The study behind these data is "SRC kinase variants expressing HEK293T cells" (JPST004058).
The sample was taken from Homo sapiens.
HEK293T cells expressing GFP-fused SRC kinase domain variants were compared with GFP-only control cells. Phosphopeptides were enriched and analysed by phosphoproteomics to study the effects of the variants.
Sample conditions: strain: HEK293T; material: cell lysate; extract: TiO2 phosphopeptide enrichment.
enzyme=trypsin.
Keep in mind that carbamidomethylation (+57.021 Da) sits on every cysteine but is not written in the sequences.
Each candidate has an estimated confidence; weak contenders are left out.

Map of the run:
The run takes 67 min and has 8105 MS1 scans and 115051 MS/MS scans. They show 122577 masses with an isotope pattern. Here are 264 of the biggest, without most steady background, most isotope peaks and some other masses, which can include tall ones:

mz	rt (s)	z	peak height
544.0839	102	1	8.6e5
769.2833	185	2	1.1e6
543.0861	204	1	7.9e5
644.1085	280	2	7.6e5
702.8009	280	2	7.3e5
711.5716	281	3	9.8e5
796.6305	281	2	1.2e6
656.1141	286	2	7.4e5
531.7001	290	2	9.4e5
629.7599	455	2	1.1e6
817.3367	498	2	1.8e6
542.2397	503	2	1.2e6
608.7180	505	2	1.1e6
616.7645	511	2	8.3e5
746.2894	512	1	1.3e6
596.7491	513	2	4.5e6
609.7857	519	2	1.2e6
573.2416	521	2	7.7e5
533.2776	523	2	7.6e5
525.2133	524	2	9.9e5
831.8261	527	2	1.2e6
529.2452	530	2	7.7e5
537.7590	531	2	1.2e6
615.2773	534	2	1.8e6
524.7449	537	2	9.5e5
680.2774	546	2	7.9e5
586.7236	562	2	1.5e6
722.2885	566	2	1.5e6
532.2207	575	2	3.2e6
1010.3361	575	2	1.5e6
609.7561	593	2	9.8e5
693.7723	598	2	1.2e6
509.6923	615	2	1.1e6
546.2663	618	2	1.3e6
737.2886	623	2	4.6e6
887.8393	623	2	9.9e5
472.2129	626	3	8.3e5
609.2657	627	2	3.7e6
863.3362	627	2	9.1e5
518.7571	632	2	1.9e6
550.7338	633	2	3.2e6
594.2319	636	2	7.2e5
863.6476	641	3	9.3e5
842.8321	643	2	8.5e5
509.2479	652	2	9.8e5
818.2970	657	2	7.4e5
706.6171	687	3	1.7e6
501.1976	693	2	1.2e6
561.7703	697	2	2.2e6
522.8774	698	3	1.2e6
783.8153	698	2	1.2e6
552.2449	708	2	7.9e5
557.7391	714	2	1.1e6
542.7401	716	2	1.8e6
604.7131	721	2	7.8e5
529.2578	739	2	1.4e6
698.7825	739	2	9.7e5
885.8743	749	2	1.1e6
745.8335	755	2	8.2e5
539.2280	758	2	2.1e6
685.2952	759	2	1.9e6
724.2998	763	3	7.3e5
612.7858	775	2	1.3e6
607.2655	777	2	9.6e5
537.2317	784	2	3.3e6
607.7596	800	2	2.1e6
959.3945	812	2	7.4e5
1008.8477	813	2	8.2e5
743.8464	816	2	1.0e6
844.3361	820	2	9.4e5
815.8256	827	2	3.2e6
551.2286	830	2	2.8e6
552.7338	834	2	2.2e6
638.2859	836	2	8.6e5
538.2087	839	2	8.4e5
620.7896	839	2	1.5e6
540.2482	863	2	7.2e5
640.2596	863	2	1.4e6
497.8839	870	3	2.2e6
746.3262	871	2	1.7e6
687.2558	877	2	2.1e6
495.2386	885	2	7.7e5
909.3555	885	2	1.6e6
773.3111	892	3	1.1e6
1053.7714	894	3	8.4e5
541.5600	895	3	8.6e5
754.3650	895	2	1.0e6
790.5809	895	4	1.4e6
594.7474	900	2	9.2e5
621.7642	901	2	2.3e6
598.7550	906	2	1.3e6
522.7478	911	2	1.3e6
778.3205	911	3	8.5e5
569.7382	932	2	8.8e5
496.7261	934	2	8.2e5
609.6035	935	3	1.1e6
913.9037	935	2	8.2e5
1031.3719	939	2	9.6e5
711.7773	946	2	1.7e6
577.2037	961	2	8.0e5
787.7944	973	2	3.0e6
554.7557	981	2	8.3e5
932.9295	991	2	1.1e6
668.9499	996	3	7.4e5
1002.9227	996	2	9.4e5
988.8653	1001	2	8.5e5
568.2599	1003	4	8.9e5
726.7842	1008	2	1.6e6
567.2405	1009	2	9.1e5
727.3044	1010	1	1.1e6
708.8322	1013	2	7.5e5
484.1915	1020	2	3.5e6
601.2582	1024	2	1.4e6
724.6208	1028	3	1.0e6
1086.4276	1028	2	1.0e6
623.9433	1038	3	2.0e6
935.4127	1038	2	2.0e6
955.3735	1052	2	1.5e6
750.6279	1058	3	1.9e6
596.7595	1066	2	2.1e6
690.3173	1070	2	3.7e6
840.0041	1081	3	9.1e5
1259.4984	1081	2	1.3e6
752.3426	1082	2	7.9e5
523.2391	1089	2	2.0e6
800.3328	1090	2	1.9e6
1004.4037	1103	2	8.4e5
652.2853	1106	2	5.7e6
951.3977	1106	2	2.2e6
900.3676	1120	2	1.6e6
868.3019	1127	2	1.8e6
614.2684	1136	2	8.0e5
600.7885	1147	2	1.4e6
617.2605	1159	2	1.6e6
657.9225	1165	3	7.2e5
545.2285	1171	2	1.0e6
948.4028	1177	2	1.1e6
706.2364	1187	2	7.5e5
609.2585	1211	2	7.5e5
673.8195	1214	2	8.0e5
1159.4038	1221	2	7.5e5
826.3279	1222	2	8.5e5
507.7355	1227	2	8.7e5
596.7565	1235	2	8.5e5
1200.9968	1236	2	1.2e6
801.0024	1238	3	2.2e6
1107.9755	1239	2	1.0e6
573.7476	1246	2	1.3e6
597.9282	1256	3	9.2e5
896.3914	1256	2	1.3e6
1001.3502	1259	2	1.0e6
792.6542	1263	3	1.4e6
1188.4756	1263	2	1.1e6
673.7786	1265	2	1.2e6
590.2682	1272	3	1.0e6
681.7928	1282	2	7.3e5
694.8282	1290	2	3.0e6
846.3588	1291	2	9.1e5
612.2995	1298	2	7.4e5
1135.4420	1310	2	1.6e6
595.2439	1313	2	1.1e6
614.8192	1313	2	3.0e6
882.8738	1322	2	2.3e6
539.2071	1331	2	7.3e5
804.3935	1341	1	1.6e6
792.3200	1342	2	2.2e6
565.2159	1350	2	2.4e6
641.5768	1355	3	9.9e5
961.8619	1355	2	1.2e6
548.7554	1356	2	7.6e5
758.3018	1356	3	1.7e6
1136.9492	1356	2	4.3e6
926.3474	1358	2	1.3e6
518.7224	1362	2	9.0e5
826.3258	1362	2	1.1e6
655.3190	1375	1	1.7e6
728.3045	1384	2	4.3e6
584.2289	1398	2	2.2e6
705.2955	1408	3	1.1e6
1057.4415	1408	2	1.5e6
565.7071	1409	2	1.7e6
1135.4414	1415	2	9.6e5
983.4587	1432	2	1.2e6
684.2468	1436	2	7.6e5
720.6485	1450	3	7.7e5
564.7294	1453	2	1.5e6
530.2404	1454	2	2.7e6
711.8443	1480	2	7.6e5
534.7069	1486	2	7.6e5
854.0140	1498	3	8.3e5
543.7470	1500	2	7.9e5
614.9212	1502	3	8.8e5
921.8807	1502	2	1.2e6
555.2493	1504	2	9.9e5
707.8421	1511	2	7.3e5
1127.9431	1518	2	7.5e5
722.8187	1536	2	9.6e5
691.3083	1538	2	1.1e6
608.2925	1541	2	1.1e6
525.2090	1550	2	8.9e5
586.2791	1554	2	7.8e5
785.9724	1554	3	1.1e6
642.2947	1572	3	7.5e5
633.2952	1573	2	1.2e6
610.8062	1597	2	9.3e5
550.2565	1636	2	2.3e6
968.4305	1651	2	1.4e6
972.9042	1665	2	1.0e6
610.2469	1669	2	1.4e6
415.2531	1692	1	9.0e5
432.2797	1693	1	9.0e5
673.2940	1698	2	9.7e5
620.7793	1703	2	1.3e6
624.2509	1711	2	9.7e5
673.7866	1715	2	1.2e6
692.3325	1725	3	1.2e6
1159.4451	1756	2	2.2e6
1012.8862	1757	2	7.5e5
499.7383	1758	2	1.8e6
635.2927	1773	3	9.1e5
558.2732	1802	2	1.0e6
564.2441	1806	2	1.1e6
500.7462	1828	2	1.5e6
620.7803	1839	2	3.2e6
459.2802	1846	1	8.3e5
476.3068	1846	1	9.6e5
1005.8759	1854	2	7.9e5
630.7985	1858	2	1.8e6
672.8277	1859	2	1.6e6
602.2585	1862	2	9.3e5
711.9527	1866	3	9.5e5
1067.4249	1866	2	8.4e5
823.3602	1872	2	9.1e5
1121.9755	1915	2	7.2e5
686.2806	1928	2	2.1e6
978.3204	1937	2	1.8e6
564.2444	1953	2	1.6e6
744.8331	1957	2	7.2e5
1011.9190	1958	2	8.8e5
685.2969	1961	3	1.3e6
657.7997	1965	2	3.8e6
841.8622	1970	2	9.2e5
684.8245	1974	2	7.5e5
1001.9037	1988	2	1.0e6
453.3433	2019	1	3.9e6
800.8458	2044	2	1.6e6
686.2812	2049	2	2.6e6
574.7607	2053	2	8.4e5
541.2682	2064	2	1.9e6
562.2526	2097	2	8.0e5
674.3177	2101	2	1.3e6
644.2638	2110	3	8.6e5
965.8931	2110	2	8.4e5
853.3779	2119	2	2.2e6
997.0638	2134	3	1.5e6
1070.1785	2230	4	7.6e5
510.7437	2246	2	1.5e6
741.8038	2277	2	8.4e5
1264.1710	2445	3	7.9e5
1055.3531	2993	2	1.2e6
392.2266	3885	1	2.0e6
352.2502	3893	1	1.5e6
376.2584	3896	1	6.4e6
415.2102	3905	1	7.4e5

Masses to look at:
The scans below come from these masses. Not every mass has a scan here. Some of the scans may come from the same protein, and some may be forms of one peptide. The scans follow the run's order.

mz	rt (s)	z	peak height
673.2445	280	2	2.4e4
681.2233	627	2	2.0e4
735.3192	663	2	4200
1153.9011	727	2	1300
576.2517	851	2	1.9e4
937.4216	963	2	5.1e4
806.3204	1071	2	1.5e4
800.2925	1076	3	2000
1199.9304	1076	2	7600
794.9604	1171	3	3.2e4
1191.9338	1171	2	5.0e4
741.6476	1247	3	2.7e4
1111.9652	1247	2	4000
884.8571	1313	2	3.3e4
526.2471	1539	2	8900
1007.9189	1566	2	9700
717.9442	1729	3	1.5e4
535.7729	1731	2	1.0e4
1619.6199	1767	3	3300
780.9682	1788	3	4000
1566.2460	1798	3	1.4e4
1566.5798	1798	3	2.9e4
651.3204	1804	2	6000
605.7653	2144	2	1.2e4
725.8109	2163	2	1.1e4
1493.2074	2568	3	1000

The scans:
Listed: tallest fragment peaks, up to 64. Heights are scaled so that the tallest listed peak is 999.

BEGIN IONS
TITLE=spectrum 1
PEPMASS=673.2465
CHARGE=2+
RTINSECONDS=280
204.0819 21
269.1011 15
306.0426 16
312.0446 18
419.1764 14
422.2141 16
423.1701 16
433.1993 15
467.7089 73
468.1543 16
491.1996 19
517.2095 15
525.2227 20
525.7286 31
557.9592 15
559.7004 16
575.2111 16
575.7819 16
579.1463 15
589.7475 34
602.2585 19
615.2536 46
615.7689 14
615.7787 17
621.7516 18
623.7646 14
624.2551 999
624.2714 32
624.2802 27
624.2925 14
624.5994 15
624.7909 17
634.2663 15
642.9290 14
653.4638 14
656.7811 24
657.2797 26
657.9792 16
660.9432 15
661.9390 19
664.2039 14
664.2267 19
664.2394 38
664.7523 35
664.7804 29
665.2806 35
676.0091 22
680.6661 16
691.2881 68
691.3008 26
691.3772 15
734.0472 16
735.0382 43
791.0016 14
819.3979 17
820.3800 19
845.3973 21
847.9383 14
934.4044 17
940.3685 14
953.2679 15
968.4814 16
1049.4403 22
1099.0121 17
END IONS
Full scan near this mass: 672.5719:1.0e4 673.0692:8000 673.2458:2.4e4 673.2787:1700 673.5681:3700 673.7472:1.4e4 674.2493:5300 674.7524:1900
Peptide: S(ph)EDDKEEEER (0.99)
Peak annotations: 433.1993 = y3, 691.2881 = y5, 819.3979 = y6, 934.4044 = y7, 467.7089 = y7(2+), 1049.4403 = y8, 525.2227 = y8(2+), 589.7475 = y9(2+), 624.2551 = precursor-H3PO4(2+), 664.2394 = precursor-H2O(2+)

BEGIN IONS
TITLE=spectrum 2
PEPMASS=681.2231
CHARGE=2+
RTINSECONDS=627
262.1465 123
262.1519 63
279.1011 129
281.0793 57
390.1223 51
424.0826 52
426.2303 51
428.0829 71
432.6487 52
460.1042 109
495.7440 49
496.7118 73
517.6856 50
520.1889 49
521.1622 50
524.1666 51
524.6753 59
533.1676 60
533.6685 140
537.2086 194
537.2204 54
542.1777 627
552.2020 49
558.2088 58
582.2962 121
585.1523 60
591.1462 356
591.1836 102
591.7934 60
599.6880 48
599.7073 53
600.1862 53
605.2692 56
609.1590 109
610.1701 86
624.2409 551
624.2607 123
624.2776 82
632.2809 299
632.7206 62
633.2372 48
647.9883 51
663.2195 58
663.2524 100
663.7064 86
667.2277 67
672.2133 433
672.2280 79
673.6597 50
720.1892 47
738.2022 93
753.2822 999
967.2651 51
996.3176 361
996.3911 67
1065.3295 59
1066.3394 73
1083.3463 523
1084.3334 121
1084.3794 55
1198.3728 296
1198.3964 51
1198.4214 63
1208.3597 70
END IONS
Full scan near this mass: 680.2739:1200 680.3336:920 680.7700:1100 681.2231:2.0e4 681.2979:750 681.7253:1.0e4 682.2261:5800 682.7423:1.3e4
Peptide: YDSY(ph)ESCDSR (0.99)
Peak annotations: 262.1519 = y2, 537.2086 = y4, 624.2409 = y5, 753.2822 = y6, 996.3176 = y7, 1083.3463 = y8, 542.1777 = y8(2+), 1198.3728 = y9, 599.6880 = y9(2+), 279.1011 = b2, 609.1590 = b4, 738.2022 = b5, 1065.3295 = y8-H2O, 533.1676 = y8-H2O(2+), 533.6685 = y8-NH3(2+), 591.1462 = b4-H2O, 720.1892 = b5-H2O, 672.2133 = precursor-H2O(2+), 600.1862 = y9(2+) M+1, 1066.3394 = y8-H2O M+1

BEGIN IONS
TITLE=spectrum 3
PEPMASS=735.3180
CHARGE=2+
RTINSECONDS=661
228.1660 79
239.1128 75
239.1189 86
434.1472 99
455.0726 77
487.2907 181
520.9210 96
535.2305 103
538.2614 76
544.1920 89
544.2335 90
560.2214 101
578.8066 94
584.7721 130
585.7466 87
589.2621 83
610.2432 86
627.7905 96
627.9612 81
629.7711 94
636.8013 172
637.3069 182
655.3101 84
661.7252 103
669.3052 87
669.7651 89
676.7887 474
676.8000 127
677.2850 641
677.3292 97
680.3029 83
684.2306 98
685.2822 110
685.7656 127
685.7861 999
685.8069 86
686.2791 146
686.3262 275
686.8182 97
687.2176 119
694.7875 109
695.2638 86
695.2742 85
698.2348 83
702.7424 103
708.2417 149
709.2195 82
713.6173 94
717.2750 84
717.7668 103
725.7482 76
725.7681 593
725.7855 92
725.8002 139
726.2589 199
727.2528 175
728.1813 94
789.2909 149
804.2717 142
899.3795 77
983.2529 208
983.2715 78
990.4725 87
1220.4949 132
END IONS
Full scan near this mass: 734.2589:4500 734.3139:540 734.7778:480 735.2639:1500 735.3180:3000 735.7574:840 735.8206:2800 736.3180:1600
Peptide: IHTGEKPY(ph)ECR (0.60); else LHTGEKPY(ph)ECR (0.30)
Peak annotations, taking the likeliest candidate: 804.2717 = y5, 610.2432 = y9(2+), 538.2614 = b5, 669.7651 = y10-H2O(2+), 686.3262 = precursor-H3PO4(2+)

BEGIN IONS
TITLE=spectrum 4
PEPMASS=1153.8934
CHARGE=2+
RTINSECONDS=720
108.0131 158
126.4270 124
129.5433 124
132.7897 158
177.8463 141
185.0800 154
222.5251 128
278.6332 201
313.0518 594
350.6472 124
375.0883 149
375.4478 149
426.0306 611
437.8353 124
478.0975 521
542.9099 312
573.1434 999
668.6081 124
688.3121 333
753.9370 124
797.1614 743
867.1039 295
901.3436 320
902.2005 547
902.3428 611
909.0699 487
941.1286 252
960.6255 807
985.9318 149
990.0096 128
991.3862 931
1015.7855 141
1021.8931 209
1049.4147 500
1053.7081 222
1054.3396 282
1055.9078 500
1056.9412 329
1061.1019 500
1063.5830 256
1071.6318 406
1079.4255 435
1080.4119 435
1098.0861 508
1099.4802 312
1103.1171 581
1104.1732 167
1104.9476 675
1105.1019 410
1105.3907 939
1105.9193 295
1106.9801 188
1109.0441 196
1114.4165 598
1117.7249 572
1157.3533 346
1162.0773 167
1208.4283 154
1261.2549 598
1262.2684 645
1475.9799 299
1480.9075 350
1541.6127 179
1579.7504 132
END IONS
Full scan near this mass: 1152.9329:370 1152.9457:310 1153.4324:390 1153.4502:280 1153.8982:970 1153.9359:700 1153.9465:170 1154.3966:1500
Peptide: unidentified

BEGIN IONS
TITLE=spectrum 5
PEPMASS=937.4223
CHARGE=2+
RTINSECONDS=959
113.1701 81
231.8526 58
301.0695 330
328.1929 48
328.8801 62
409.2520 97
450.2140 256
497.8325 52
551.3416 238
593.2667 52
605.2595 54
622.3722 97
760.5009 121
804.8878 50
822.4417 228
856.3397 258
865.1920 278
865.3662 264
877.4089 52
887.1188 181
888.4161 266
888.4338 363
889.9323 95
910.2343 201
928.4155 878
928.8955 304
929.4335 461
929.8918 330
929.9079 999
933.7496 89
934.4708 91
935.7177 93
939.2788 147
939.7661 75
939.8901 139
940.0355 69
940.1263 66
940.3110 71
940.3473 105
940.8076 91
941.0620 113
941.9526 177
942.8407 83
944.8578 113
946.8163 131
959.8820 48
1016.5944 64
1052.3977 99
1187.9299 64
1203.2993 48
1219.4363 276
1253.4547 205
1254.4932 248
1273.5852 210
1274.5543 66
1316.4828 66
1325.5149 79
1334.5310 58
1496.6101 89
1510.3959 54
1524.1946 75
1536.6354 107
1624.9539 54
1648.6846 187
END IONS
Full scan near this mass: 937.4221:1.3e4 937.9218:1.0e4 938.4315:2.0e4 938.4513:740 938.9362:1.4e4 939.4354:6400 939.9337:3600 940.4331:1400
Peptide: KPNPLANSNTSGY(ph)SESK (0.85); else something unlisted (0.15)
Peak annotations: 450.2140 = y4, 1052.3977 = y9, 1253.4547 = y11, 1648.6846 = y15, 822.4417 = b8, 888.4338 = precursor-H3PO4(2+), 928.4155 = precursor-H2O(2+), 928.8955 = precursor-NH3(2+)

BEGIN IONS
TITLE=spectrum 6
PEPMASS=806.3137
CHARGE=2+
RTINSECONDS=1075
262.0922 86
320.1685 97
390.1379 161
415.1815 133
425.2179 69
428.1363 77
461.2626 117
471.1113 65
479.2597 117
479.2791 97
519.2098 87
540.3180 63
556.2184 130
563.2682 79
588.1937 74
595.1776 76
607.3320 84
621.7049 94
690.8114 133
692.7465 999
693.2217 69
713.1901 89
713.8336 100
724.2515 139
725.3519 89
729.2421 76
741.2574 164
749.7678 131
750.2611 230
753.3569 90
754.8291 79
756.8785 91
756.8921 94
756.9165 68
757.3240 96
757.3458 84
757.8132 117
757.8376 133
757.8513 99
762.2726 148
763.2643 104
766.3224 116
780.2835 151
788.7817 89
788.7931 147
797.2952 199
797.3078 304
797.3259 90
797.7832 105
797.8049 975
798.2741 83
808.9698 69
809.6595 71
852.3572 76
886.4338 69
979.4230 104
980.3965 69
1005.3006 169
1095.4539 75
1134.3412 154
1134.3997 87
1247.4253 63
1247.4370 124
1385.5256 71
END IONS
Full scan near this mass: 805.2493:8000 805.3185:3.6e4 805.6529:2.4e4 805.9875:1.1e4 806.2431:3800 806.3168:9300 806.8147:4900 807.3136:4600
Peptide: INHLEY(ph)EDQY(ph)K (0.99)
Peak annotations: 390.1379 = y2, 762.2726 = y5, 1005.3006 = y6, 1134.3412 = y7, 1247.4253 = y8, 692.7465 = y9(2+), 749.7678 = y10(2+), 741.2574 = y10-NH3(2+), 724.2515 = b10-H2O(2+), 757.3240 = precursor-H3PO4(2+), 797.3078 = precursor-H2O(2+)

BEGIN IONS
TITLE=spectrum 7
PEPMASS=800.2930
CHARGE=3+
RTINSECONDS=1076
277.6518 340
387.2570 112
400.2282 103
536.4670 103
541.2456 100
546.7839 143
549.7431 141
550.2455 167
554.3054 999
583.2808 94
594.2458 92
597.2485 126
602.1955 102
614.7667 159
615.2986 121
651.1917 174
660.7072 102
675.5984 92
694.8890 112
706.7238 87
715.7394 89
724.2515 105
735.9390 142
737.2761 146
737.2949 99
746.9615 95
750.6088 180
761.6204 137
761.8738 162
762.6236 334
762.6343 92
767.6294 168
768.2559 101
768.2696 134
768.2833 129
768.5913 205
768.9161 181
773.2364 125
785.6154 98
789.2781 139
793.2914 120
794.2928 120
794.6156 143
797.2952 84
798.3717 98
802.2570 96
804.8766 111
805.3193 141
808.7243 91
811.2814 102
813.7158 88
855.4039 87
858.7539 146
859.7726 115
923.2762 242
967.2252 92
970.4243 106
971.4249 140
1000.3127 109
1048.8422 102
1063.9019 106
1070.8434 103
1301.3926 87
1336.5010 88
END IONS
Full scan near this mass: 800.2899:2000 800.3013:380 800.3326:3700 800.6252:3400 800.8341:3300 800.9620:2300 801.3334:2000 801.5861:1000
Peptide: M(ox)REDY(ph)DS(ph)VEQDGDEPGPQR (0.99)
Peak annotations: 400.2282 = y3, 554.3054 = y5, 277.6518 = y5(2+), 798.3717 = y7, 855.4039 = y8, 970.4243 = y9, 549.7431 = y10(2+), 1301.3926 = b9, 651.1917 = b9(2+), 858.7539 = b13(2+), 923.2762 = b14(2+), 1000.3127 = b16(2+), 1048.8422 = b17(2+), 773.2364 = b5-H2O, 602.1955 = b9-H3PO4(2+), 1063.9019 = b18-H3PO4(2+), 767.6294 = precursor-H3PO4(3+), 794.2928 = precursor-H2O(3+), 794.6156 = precursor-NH3(3+), 550.2455 = y10(2+) M+1

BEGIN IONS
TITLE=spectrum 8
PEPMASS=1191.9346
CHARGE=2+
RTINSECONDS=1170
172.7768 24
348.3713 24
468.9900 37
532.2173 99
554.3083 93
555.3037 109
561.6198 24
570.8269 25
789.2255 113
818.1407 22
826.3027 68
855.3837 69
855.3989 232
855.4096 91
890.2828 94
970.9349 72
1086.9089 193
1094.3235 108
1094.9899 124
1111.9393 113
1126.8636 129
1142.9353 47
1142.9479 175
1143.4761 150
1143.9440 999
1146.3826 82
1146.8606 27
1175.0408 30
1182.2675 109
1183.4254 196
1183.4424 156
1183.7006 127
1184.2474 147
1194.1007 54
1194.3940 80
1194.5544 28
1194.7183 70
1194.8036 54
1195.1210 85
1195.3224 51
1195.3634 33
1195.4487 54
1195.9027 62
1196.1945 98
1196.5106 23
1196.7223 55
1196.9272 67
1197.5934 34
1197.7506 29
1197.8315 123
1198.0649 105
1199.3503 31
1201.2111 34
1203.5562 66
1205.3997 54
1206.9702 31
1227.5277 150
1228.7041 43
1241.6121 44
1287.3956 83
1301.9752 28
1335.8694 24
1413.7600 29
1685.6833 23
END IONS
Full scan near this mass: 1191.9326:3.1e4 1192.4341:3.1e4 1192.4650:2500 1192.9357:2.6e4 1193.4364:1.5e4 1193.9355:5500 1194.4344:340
Peptide: MREDY(ph)DS(ph)VEQDGDEPGPQR (0.90)
Peak annotations: 554.3083 = y5, 855.3989 = y8, 1227.5277 = y11, 532.2173 = b4, 890.2828 = b6, 1142.9479 = precursor-H3PO4(2+), 1183.4254 = precursor-NH3(2+)

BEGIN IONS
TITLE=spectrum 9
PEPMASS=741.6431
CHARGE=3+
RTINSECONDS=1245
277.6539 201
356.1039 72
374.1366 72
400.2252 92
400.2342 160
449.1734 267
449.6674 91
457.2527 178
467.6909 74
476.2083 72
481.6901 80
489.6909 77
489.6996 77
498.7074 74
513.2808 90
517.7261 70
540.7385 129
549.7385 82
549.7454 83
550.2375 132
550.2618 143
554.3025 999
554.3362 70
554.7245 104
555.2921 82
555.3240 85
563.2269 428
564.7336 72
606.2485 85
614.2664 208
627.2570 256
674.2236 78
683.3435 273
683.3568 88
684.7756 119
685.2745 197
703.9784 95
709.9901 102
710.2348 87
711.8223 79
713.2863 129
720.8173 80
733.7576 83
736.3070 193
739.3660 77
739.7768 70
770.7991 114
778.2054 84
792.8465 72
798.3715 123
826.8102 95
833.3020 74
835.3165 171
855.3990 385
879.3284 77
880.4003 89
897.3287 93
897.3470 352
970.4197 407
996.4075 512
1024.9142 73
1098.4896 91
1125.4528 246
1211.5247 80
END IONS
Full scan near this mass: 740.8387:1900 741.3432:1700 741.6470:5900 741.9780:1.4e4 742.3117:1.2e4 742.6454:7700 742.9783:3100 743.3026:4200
Relative to scan 7, this peptide measures about 175.95 Da lighter. The peaks in common include that scan's y3, y5, y5(2+), y7, y8, y9 and y10(2+). Shifted by that mass, divided by the ion's charge: scan 7's b9 to 1125.4528, b9(2+) to 563.2269, b14(2+) to 835.3165.
Peptide: MREDYDSVEQDGDEPGPQR (0.90)
Peak annotations: 400.2342 = y3, 457.2527 = y4, 554.3025 = y5, 277.6539 = y5(2+), 683.3435 = y6, 798.3715 = y7, 855.3990 = y8, 970.4197 = y9, 1098.4896 = y10, 549.7454 = y10(2+), 614.2664 = y11(2+), 897.3470 = b7, 449.1734 = b7(2+), 996.4075 = b8, 498.7074 = b8(2+), 1125.4528 = b9, 563.2269 = b9(2+), 627.2570 = b10(2+), 684.7756 = b11(2+), 713.2863 = b12(2+), 770.7991 = b13(2+), 835.3165 = b14(2+), 1024.9142 = b18(2+), 540.7385 = y10-H2O(2+), 879.3284 = b7-H2O, 489.6996 = b8-H2O(2+), 554.7245 = b9-NH3(2+), 826.8102 = b14-NH3(2+), 685.2745 = b11(2+) M+1

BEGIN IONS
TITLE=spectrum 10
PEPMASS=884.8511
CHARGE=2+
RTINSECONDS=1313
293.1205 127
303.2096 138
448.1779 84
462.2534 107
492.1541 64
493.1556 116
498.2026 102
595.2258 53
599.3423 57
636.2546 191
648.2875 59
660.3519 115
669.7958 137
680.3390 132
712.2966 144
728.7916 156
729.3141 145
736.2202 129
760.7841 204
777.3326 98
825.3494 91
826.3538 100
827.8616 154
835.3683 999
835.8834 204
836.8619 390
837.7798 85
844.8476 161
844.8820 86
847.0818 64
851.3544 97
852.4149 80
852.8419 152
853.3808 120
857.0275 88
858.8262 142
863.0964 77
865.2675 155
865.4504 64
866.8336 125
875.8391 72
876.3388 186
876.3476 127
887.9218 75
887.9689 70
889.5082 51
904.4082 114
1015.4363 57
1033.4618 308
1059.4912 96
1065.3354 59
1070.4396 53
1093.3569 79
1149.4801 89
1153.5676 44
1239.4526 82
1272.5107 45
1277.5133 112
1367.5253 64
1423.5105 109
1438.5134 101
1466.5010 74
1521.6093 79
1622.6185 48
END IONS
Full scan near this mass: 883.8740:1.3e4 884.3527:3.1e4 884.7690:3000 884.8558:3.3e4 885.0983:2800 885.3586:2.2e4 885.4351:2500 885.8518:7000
Peptide: TFY(ph)EDEM(ox)ASHLDSK (0.90)
Peak annotations: 462.2534 = y4, 904.4082 = y8, 1033.4618 = y9, 1277.5133 = y11, 760.7841 = y12(2+), 492.1541 = b3, 736.2202 = b5, 865.2675 = b6, 1015.4363 = y9-H2O, 1065.3354 = b8-H2O, 852.8419 = precursor-CH4SO(2+), 875.8391 = precursor-H2O(2+), 876.3388 = precursor-NH3(2+), 876.3476 = precursor-H2O(2+) M+1

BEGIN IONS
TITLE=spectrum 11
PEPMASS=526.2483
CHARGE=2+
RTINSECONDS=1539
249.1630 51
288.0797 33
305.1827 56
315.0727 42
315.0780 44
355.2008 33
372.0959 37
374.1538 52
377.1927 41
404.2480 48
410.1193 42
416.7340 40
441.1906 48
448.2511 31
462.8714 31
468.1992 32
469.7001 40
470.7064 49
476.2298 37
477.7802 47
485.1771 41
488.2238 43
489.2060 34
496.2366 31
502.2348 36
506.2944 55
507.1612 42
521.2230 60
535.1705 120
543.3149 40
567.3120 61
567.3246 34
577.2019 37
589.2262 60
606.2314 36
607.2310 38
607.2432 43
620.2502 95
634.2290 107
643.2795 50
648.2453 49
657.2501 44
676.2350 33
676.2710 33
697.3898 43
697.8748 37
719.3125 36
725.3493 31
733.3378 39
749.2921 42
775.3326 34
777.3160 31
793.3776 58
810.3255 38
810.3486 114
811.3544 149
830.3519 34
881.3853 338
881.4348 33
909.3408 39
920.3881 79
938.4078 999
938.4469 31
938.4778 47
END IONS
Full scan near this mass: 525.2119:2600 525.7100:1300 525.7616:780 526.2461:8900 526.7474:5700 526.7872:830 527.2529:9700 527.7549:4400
Peptide: LGAY(ph)YVTGK (0.99)
Peak annotations: 305.1827 = y3, 404.2480 = y4, 567.3120 = y5, 810.3486 = y6, 881.3853 = y7, 441.1906 = y7(2+), 938.4078 = y8, 469.7001 = y8(2+), 485.1771 = b4, 648.2453 = b5, 920.3881 = y8-H2O, 830.3519 = b7-H2O, 620.2502 = a5, 315.0727 = int. AY(ph), 372.0959 = int. GAY(ph), 577.2019 = int. AY(ph)YV

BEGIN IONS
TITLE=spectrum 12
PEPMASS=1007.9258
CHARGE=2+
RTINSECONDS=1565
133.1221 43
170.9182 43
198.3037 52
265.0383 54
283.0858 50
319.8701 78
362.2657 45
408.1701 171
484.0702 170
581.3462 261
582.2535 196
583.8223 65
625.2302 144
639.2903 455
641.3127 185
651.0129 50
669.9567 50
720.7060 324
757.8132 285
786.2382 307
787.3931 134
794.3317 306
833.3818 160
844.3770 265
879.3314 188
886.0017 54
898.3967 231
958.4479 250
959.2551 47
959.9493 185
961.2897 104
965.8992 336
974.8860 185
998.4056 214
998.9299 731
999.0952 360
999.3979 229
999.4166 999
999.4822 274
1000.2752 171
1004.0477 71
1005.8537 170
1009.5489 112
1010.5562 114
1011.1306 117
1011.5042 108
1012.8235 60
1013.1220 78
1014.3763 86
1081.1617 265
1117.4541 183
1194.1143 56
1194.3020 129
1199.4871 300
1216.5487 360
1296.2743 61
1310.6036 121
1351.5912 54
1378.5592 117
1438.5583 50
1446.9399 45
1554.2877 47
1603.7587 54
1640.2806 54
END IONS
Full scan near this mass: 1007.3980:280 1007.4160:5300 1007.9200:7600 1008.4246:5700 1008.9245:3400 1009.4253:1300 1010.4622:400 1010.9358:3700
Peptide: EMIQHCVNANIDEAY(ph)K (0.90)
Peak annotations: 1117.4541 = y9, 1216.5487 = y10, 639.2903 = b5, 898.3967 = b7, 1310.6036 = b11, 1199.4871 = y10-NH3, 998.9299 = precursor-H2O(2+), 999.4166 = precursor-NH3(2+)

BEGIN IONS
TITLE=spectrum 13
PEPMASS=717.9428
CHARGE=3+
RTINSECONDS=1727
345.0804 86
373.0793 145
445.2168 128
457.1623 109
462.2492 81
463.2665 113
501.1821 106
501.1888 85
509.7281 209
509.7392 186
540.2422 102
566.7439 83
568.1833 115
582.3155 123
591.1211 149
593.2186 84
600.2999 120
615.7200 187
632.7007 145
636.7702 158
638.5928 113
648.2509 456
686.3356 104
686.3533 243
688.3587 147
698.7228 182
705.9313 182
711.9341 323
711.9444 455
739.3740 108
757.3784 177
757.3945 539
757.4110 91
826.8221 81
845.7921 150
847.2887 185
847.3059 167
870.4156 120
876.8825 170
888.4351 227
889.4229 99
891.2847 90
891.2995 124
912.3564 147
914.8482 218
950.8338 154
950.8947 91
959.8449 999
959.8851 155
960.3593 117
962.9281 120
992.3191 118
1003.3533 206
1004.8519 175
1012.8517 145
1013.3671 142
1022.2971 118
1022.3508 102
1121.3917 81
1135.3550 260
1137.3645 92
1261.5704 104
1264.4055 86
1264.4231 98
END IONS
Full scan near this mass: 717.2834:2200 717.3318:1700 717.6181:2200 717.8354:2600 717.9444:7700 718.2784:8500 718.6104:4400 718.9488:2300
Peptide: Y(ph)RTFY(ph)EDEMASHLDSK (0.99)
Peak annotations: 462.2492 = y4, 686.3533 = y6, 757.3784 = y7, 888.4351 = y8, 566.7439 = y10(2+), 501.1888 = b3, 648.2509 = b4, 891.2847 = b5, 1135.3550 = b7, 568.1833 = b7(2+), 1264.4055 = b8, 632.7007 = b8(2+), 845.7921 = b12(2+), 959.8449 = b14(2+), 1003.3533 = b15(2+), 739.3740 = y7-H2O, 870.4156 = y8-H2O, 950.8338 = b14-H2O(2+), 711.9341 = precursor-H2O(3+)

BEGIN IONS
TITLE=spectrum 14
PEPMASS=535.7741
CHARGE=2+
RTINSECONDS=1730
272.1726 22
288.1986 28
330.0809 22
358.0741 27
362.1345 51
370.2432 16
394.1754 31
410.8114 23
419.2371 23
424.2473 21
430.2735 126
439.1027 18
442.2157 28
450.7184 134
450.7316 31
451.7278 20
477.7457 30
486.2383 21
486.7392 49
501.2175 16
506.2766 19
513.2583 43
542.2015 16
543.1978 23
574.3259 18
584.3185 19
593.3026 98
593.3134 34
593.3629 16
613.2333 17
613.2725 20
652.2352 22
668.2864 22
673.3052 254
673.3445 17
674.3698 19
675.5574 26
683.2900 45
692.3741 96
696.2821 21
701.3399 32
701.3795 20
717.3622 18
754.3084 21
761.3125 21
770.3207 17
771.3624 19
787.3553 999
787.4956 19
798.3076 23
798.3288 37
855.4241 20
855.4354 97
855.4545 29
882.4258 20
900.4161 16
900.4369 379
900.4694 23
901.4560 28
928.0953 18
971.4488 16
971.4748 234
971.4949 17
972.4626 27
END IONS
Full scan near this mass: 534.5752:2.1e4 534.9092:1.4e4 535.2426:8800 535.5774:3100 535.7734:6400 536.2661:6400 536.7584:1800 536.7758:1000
Peptide: VAINY(ph)AAIR (0.99)
Peak annotations: 288.1986 = y2, 430.2735 = y4, 673.3052 = y5, 787.3553 = y6, 394.1754 = y6(2+), 900.4369 = y7, 450.7184 = y7(2+), 971.4748 = y8, 486.2383 = y8(2+), 770.3207 = y6-NH3, 442.2157 = y7-NH3(2+), 542.2015 = int. AINY(ph)

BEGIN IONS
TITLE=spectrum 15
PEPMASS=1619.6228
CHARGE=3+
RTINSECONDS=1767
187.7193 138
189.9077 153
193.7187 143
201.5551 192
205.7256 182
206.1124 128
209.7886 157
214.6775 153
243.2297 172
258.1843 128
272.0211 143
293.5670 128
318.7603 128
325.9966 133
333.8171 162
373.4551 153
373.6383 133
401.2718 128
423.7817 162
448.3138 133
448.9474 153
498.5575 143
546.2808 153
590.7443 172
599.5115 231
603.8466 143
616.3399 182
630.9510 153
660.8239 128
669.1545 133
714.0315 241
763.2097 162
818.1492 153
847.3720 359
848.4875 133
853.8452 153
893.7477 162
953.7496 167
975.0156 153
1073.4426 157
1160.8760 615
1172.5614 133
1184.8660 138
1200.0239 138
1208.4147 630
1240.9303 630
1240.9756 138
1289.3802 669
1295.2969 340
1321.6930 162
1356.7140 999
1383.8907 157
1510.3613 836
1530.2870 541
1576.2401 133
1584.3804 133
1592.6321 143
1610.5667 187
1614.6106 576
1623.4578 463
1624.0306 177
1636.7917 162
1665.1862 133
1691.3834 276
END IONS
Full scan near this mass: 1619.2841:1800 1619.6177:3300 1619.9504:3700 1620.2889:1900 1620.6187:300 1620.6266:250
Peptide: no reliable match

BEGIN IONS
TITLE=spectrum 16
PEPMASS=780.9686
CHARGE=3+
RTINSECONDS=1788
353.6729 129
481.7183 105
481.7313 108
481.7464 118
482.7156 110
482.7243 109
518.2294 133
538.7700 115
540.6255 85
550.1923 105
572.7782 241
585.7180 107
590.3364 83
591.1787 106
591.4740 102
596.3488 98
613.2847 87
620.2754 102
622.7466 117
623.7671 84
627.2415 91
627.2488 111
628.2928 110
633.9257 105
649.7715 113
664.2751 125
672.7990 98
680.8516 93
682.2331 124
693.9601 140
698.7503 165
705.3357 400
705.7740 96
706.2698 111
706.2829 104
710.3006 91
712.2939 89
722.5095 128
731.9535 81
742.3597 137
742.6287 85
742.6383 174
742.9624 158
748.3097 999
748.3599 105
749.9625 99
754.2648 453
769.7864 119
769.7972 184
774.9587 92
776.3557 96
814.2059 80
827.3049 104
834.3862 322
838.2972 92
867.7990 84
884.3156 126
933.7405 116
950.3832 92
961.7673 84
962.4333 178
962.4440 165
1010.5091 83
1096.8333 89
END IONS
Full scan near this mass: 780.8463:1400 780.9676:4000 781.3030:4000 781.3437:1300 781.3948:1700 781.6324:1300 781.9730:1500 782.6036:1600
Peptide: DEENHEESES(ph)LQEDMLGNR (0.80); else DEENHEES(ph)ESLQEDMLGNR (0.10)
Peak annotations, taking the likeliest candidate: 705.3357 = y6, 834.3862 = y7, 962.4333 = y8, 481.7183 = y8(2+), 742.6287 = y18(3+), 754.2648 = b6, 550.1923 = b9(2+), 572.7782 = y10-H3PO4(2+), 769.7972 = b13-H3PO4(2+), 827.3049 = b14-H3PO4(2+), 867.7990 = b14-NH3(2+), 748.3097 = precursor-H3PO4(3+), 774.9587 = precursor-H2O(3+), 742.9624 = y18(3+) M+1

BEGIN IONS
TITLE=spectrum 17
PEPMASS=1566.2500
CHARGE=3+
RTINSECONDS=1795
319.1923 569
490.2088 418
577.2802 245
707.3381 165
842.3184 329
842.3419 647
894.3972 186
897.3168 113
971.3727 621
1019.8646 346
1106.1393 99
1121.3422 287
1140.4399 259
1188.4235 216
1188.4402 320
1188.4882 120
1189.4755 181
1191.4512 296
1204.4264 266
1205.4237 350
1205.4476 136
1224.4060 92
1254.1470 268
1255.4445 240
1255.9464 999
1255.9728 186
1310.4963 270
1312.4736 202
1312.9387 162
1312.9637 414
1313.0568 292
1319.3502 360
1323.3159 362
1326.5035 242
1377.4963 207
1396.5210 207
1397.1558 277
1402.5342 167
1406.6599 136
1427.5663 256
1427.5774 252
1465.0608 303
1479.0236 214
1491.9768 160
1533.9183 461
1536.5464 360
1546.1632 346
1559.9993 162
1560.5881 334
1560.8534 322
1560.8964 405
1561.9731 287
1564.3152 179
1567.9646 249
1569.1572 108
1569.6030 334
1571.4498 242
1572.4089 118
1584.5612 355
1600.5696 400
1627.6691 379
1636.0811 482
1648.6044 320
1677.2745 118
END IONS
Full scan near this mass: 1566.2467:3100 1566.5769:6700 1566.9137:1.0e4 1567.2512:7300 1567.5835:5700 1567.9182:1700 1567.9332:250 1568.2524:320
Peptide: VEEEPEEEPEETAEDTTEDTEQDEDEEMDVGT(ph)DEEEETAK (0.85); else something unlisted (0.15)
Peak annotations: 319.1923 = y3, 577.2802 = y5, 1188.4235 = y10, 1402.5342 = y12, 1204.4264 = y20(2+), 1312.4736 = y22(2+), 842.3419 = b7, 971.3727 = b8, 1326.5035 = b11, 1427.5663 = b12, 1627.6691 = b14, 1560.5881 = precursor-NH3(3+)

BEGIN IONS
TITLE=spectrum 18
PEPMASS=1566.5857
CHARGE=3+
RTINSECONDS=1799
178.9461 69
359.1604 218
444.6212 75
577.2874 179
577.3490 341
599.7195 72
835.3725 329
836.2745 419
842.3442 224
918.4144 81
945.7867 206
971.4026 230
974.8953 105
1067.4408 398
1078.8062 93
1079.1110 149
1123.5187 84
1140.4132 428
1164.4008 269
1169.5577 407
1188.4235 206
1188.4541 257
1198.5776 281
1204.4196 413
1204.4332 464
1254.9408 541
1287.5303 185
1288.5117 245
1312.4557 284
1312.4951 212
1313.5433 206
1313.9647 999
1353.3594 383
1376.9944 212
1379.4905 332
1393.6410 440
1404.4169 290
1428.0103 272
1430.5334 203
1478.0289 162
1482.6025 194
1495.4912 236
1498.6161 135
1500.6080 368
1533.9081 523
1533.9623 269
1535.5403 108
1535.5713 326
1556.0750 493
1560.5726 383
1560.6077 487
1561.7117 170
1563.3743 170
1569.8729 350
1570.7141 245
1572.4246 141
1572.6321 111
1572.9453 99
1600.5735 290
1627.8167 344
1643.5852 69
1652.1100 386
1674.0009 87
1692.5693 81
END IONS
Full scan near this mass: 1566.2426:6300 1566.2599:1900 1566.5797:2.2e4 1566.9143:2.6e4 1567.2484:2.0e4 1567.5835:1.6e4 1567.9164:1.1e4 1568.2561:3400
Peptide: VEEEPEEEPEETAEDTTEDTEQDEDEEMDVGT(ph)DEEEETAK isolated at M+1 (0.75); else something unlisted (0.25)
Peak annotations: 577.2874 = y5, 835.3725 = y7, 1188.4235 = y10, 1204.4332 = y20(2+), 1254.9408 = y21(2+), 1312.4557 = y22(2+), 1376.9944 = y23(2+), 1478.0289 = y25(2+), 1535.5403 = y26(2+), 842.3442 = b7, 971.4026 = b8, 1498.6161 = b13, 1560.5726 = precursor-NH3(3+), 359.1604 = int. TEQ

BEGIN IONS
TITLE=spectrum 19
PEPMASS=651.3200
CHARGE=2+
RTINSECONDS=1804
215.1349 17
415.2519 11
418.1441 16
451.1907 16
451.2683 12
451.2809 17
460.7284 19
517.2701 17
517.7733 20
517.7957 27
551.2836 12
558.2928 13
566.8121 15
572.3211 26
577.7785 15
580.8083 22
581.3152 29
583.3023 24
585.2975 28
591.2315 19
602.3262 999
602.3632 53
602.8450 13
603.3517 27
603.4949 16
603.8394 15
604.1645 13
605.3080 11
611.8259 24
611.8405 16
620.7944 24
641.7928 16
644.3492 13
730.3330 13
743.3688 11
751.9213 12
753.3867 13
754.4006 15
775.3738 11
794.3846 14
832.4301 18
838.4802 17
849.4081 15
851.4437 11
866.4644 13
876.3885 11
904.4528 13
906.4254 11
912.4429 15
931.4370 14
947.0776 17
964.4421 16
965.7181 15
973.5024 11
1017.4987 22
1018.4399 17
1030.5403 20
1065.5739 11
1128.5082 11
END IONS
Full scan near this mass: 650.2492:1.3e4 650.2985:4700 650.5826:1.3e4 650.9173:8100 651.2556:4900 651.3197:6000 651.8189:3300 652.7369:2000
Peptide: AVLS(ph)ERDLYR (0.98)
Peak annotations: 451.2683 = y3, 851.4437 = y6, 1018.4399 = y7, 451.1907 = b4, 964.4421 = b8, 460.7284 = y7-H3PO4(2+), 517.2701 = y8-H3PO4(2+), 566.8121 = y9-H3PO4(2+), 753.3867 = b7-H3PO4, 866.4644 = b8-H3PO4, 602.3262 = precursor-H3PO4(2+), 517.7733 = y8-H3PO4(2+) M+1

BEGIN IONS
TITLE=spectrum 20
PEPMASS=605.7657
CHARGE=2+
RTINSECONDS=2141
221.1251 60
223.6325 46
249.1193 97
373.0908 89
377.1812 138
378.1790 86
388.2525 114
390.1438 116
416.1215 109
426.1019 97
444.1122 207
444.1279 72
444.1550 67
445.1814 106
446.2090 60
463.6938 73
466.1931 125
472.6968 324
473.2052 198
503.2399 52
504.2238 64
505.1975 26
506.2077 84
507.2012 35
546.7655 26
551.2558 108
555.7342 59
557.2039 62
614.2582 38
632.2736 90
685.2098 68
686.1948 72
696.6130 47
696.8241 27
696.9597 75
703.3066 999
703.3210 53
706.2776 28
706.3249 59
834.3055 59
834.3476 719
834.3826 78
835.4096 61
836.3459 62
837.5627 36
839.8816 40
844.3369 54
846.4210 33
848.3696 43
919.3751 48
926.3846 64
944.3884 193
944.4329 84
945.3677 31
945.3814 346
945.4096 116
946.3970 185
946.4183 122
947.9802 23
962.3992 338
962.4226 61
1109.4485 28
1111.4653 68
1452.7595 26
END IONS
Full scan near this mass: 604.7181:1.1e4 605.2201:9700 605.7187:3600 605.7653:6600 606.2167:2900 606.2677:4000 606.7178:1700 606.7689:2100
Peptide: TFQMAEY(ph)LK (0.99)
Peak annotations: 632.2736 = y4, 703.3066 = y5, 834.3476 = y6, 962.3992 = y7, 249.1193 = b2, 377.1812 = b3, 614.2582 = y4-H2O, 944.3884 = y7-H2O, 945.3814 = y7-NH3, 472.6968 = y7-H2O(2+), 221.1251 = a2, 557.2039 = int. AEY(ph)L

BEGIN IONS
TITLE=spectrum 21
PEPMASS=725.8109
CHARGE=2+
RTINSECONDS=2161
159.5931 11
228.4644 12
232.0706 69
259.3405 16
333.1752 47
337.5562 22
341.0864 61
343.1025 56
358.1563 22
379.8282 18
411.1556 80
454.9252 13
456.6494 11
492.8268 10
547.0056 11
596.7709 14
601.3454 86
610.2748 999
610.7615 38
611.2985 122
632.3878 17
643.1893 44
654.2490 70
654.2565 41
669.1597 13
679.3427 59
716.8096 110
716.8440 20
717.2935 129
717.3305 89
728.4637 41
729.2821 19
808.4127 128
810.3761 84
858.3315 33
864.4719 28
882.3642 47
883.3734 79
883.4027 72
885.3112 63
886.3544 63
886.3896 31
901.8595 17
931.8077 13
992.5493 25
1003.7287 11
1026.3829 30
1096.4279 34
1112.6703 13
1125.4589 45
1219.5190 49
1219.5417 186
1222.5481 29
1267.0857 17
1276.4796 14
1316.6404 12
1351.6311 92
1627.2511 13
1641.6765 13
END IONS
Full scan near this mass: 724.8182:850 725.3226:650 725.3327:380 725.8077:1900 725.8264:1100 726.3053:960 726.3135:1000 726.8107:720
Peptide: no peptide assigned

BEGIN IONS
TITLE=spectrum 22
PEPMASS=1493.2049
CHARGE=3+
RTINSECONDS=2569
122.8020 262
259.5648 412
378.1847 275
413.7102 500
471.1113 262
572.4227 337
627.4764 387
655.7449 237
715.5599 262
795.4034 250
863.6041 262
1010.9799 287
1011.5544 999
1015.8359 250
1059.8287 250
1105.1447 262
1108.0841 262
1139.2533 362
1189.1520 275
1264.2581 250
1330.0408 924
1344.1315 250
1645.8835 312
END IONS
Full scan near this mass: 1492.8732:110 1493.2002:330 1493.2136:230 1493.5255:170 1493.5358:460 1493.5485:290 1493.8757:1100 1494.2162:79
Peptide: unknown

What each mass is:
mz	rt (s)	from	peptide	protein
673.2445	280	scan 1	S(ph)EDDKEEEER	CCAR1
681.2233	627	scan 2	YDSY(ph)ESCDSR	AKAP8L
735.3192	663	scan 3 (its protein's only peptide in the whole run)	IHTGEKPY(ph)ECR (I or L uncertain)	ZNF546 (or a close relative) (rests on one peptide)
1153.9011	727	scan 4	unassigned	-
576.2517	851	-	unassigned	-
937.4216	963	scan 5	KPNPLANSNTSGY(ph)SESK	TRIP12
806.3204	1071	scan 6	INHLEY(ph)EDQY(ph)K	RAD21
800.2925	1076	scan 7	M(ox)REDY(ph)DS(ph)VEQDGDEPGPQR	RBM8A
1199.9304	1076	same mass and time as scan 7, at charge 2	M(ox)REDY(ph)DS(ph)VEQDGDEPGPQR	RBM8A
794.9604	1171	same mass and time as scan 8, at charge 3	MREDY(ph)DS(ph)VEQDGDEPGPQR	RBM8A
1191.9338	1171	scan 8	MREDY(ph)DS(ph)VEQDGDEPGPQR	RBM8A
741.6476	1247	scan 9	MREDYDSVEQDGDEPGPQR	RBM8A
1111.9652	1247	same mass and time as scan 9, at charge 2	MREDYDSVEQDGDEPGPQR	RBM8A
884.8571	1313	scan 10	TFY(ph)EDEM(ox)ASHLDSK	AKAP8L
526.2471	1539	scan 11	LGAY(ph)YVTGK	COA7
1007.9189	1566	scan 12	EMIQHCVNANIDEAY(ph)K	RFC2
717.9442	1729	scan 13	Y(ph)RTFY(ph)EDEMASHLDSK	AKAP8L
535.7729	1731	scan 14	VAINY(ph)AAIR	MTA3
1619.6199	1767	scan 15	unassigned	-
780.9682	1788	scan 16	DEENHEESES(ph)LQEDMLGNR (site uncertain)	CCAR1
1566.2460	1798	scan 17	VEEEPEEEPEETAEDTTEDTEQDEDEEMDVGT(ph)DEEEETAK	HSP90B1
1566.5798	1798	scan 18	VEEEPEEEPEETAEDTTEDTEQDEDEEMDVGT(ph)DEEEETAK isolated at M+1 (uncertain)	HSP90B1, if the peptide is right
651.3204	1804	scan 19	AVLS(ph)ERDLYR	AKAP8L
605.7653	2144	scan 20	TFQMAEY(ph)LK	RFC2
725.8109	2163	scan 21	unassigned	-
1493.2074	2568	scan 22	unassigned	-

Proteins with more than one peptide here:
- Scans 1 and 16: 2 peptides of Cell division cycle and apoptosis regulator protein 1 (CCAR1, Q8IX12). These scans cover residues 697-706 and 985-1003 of its 1150 residues.
- Scans 2, 10, 13 and 19: 4 peptides of A-kinase anchor protein 8-like (AKAP8L, Q9ULX6). These scans cover residues 122-141 and 396-411 of its 646 residues.
- Scans 12 and 20: 2 peptides of Replication factor C subunit 2 (RFC2, P35250). These scans cover residues 265-280 and 305-313 of its 354 residues.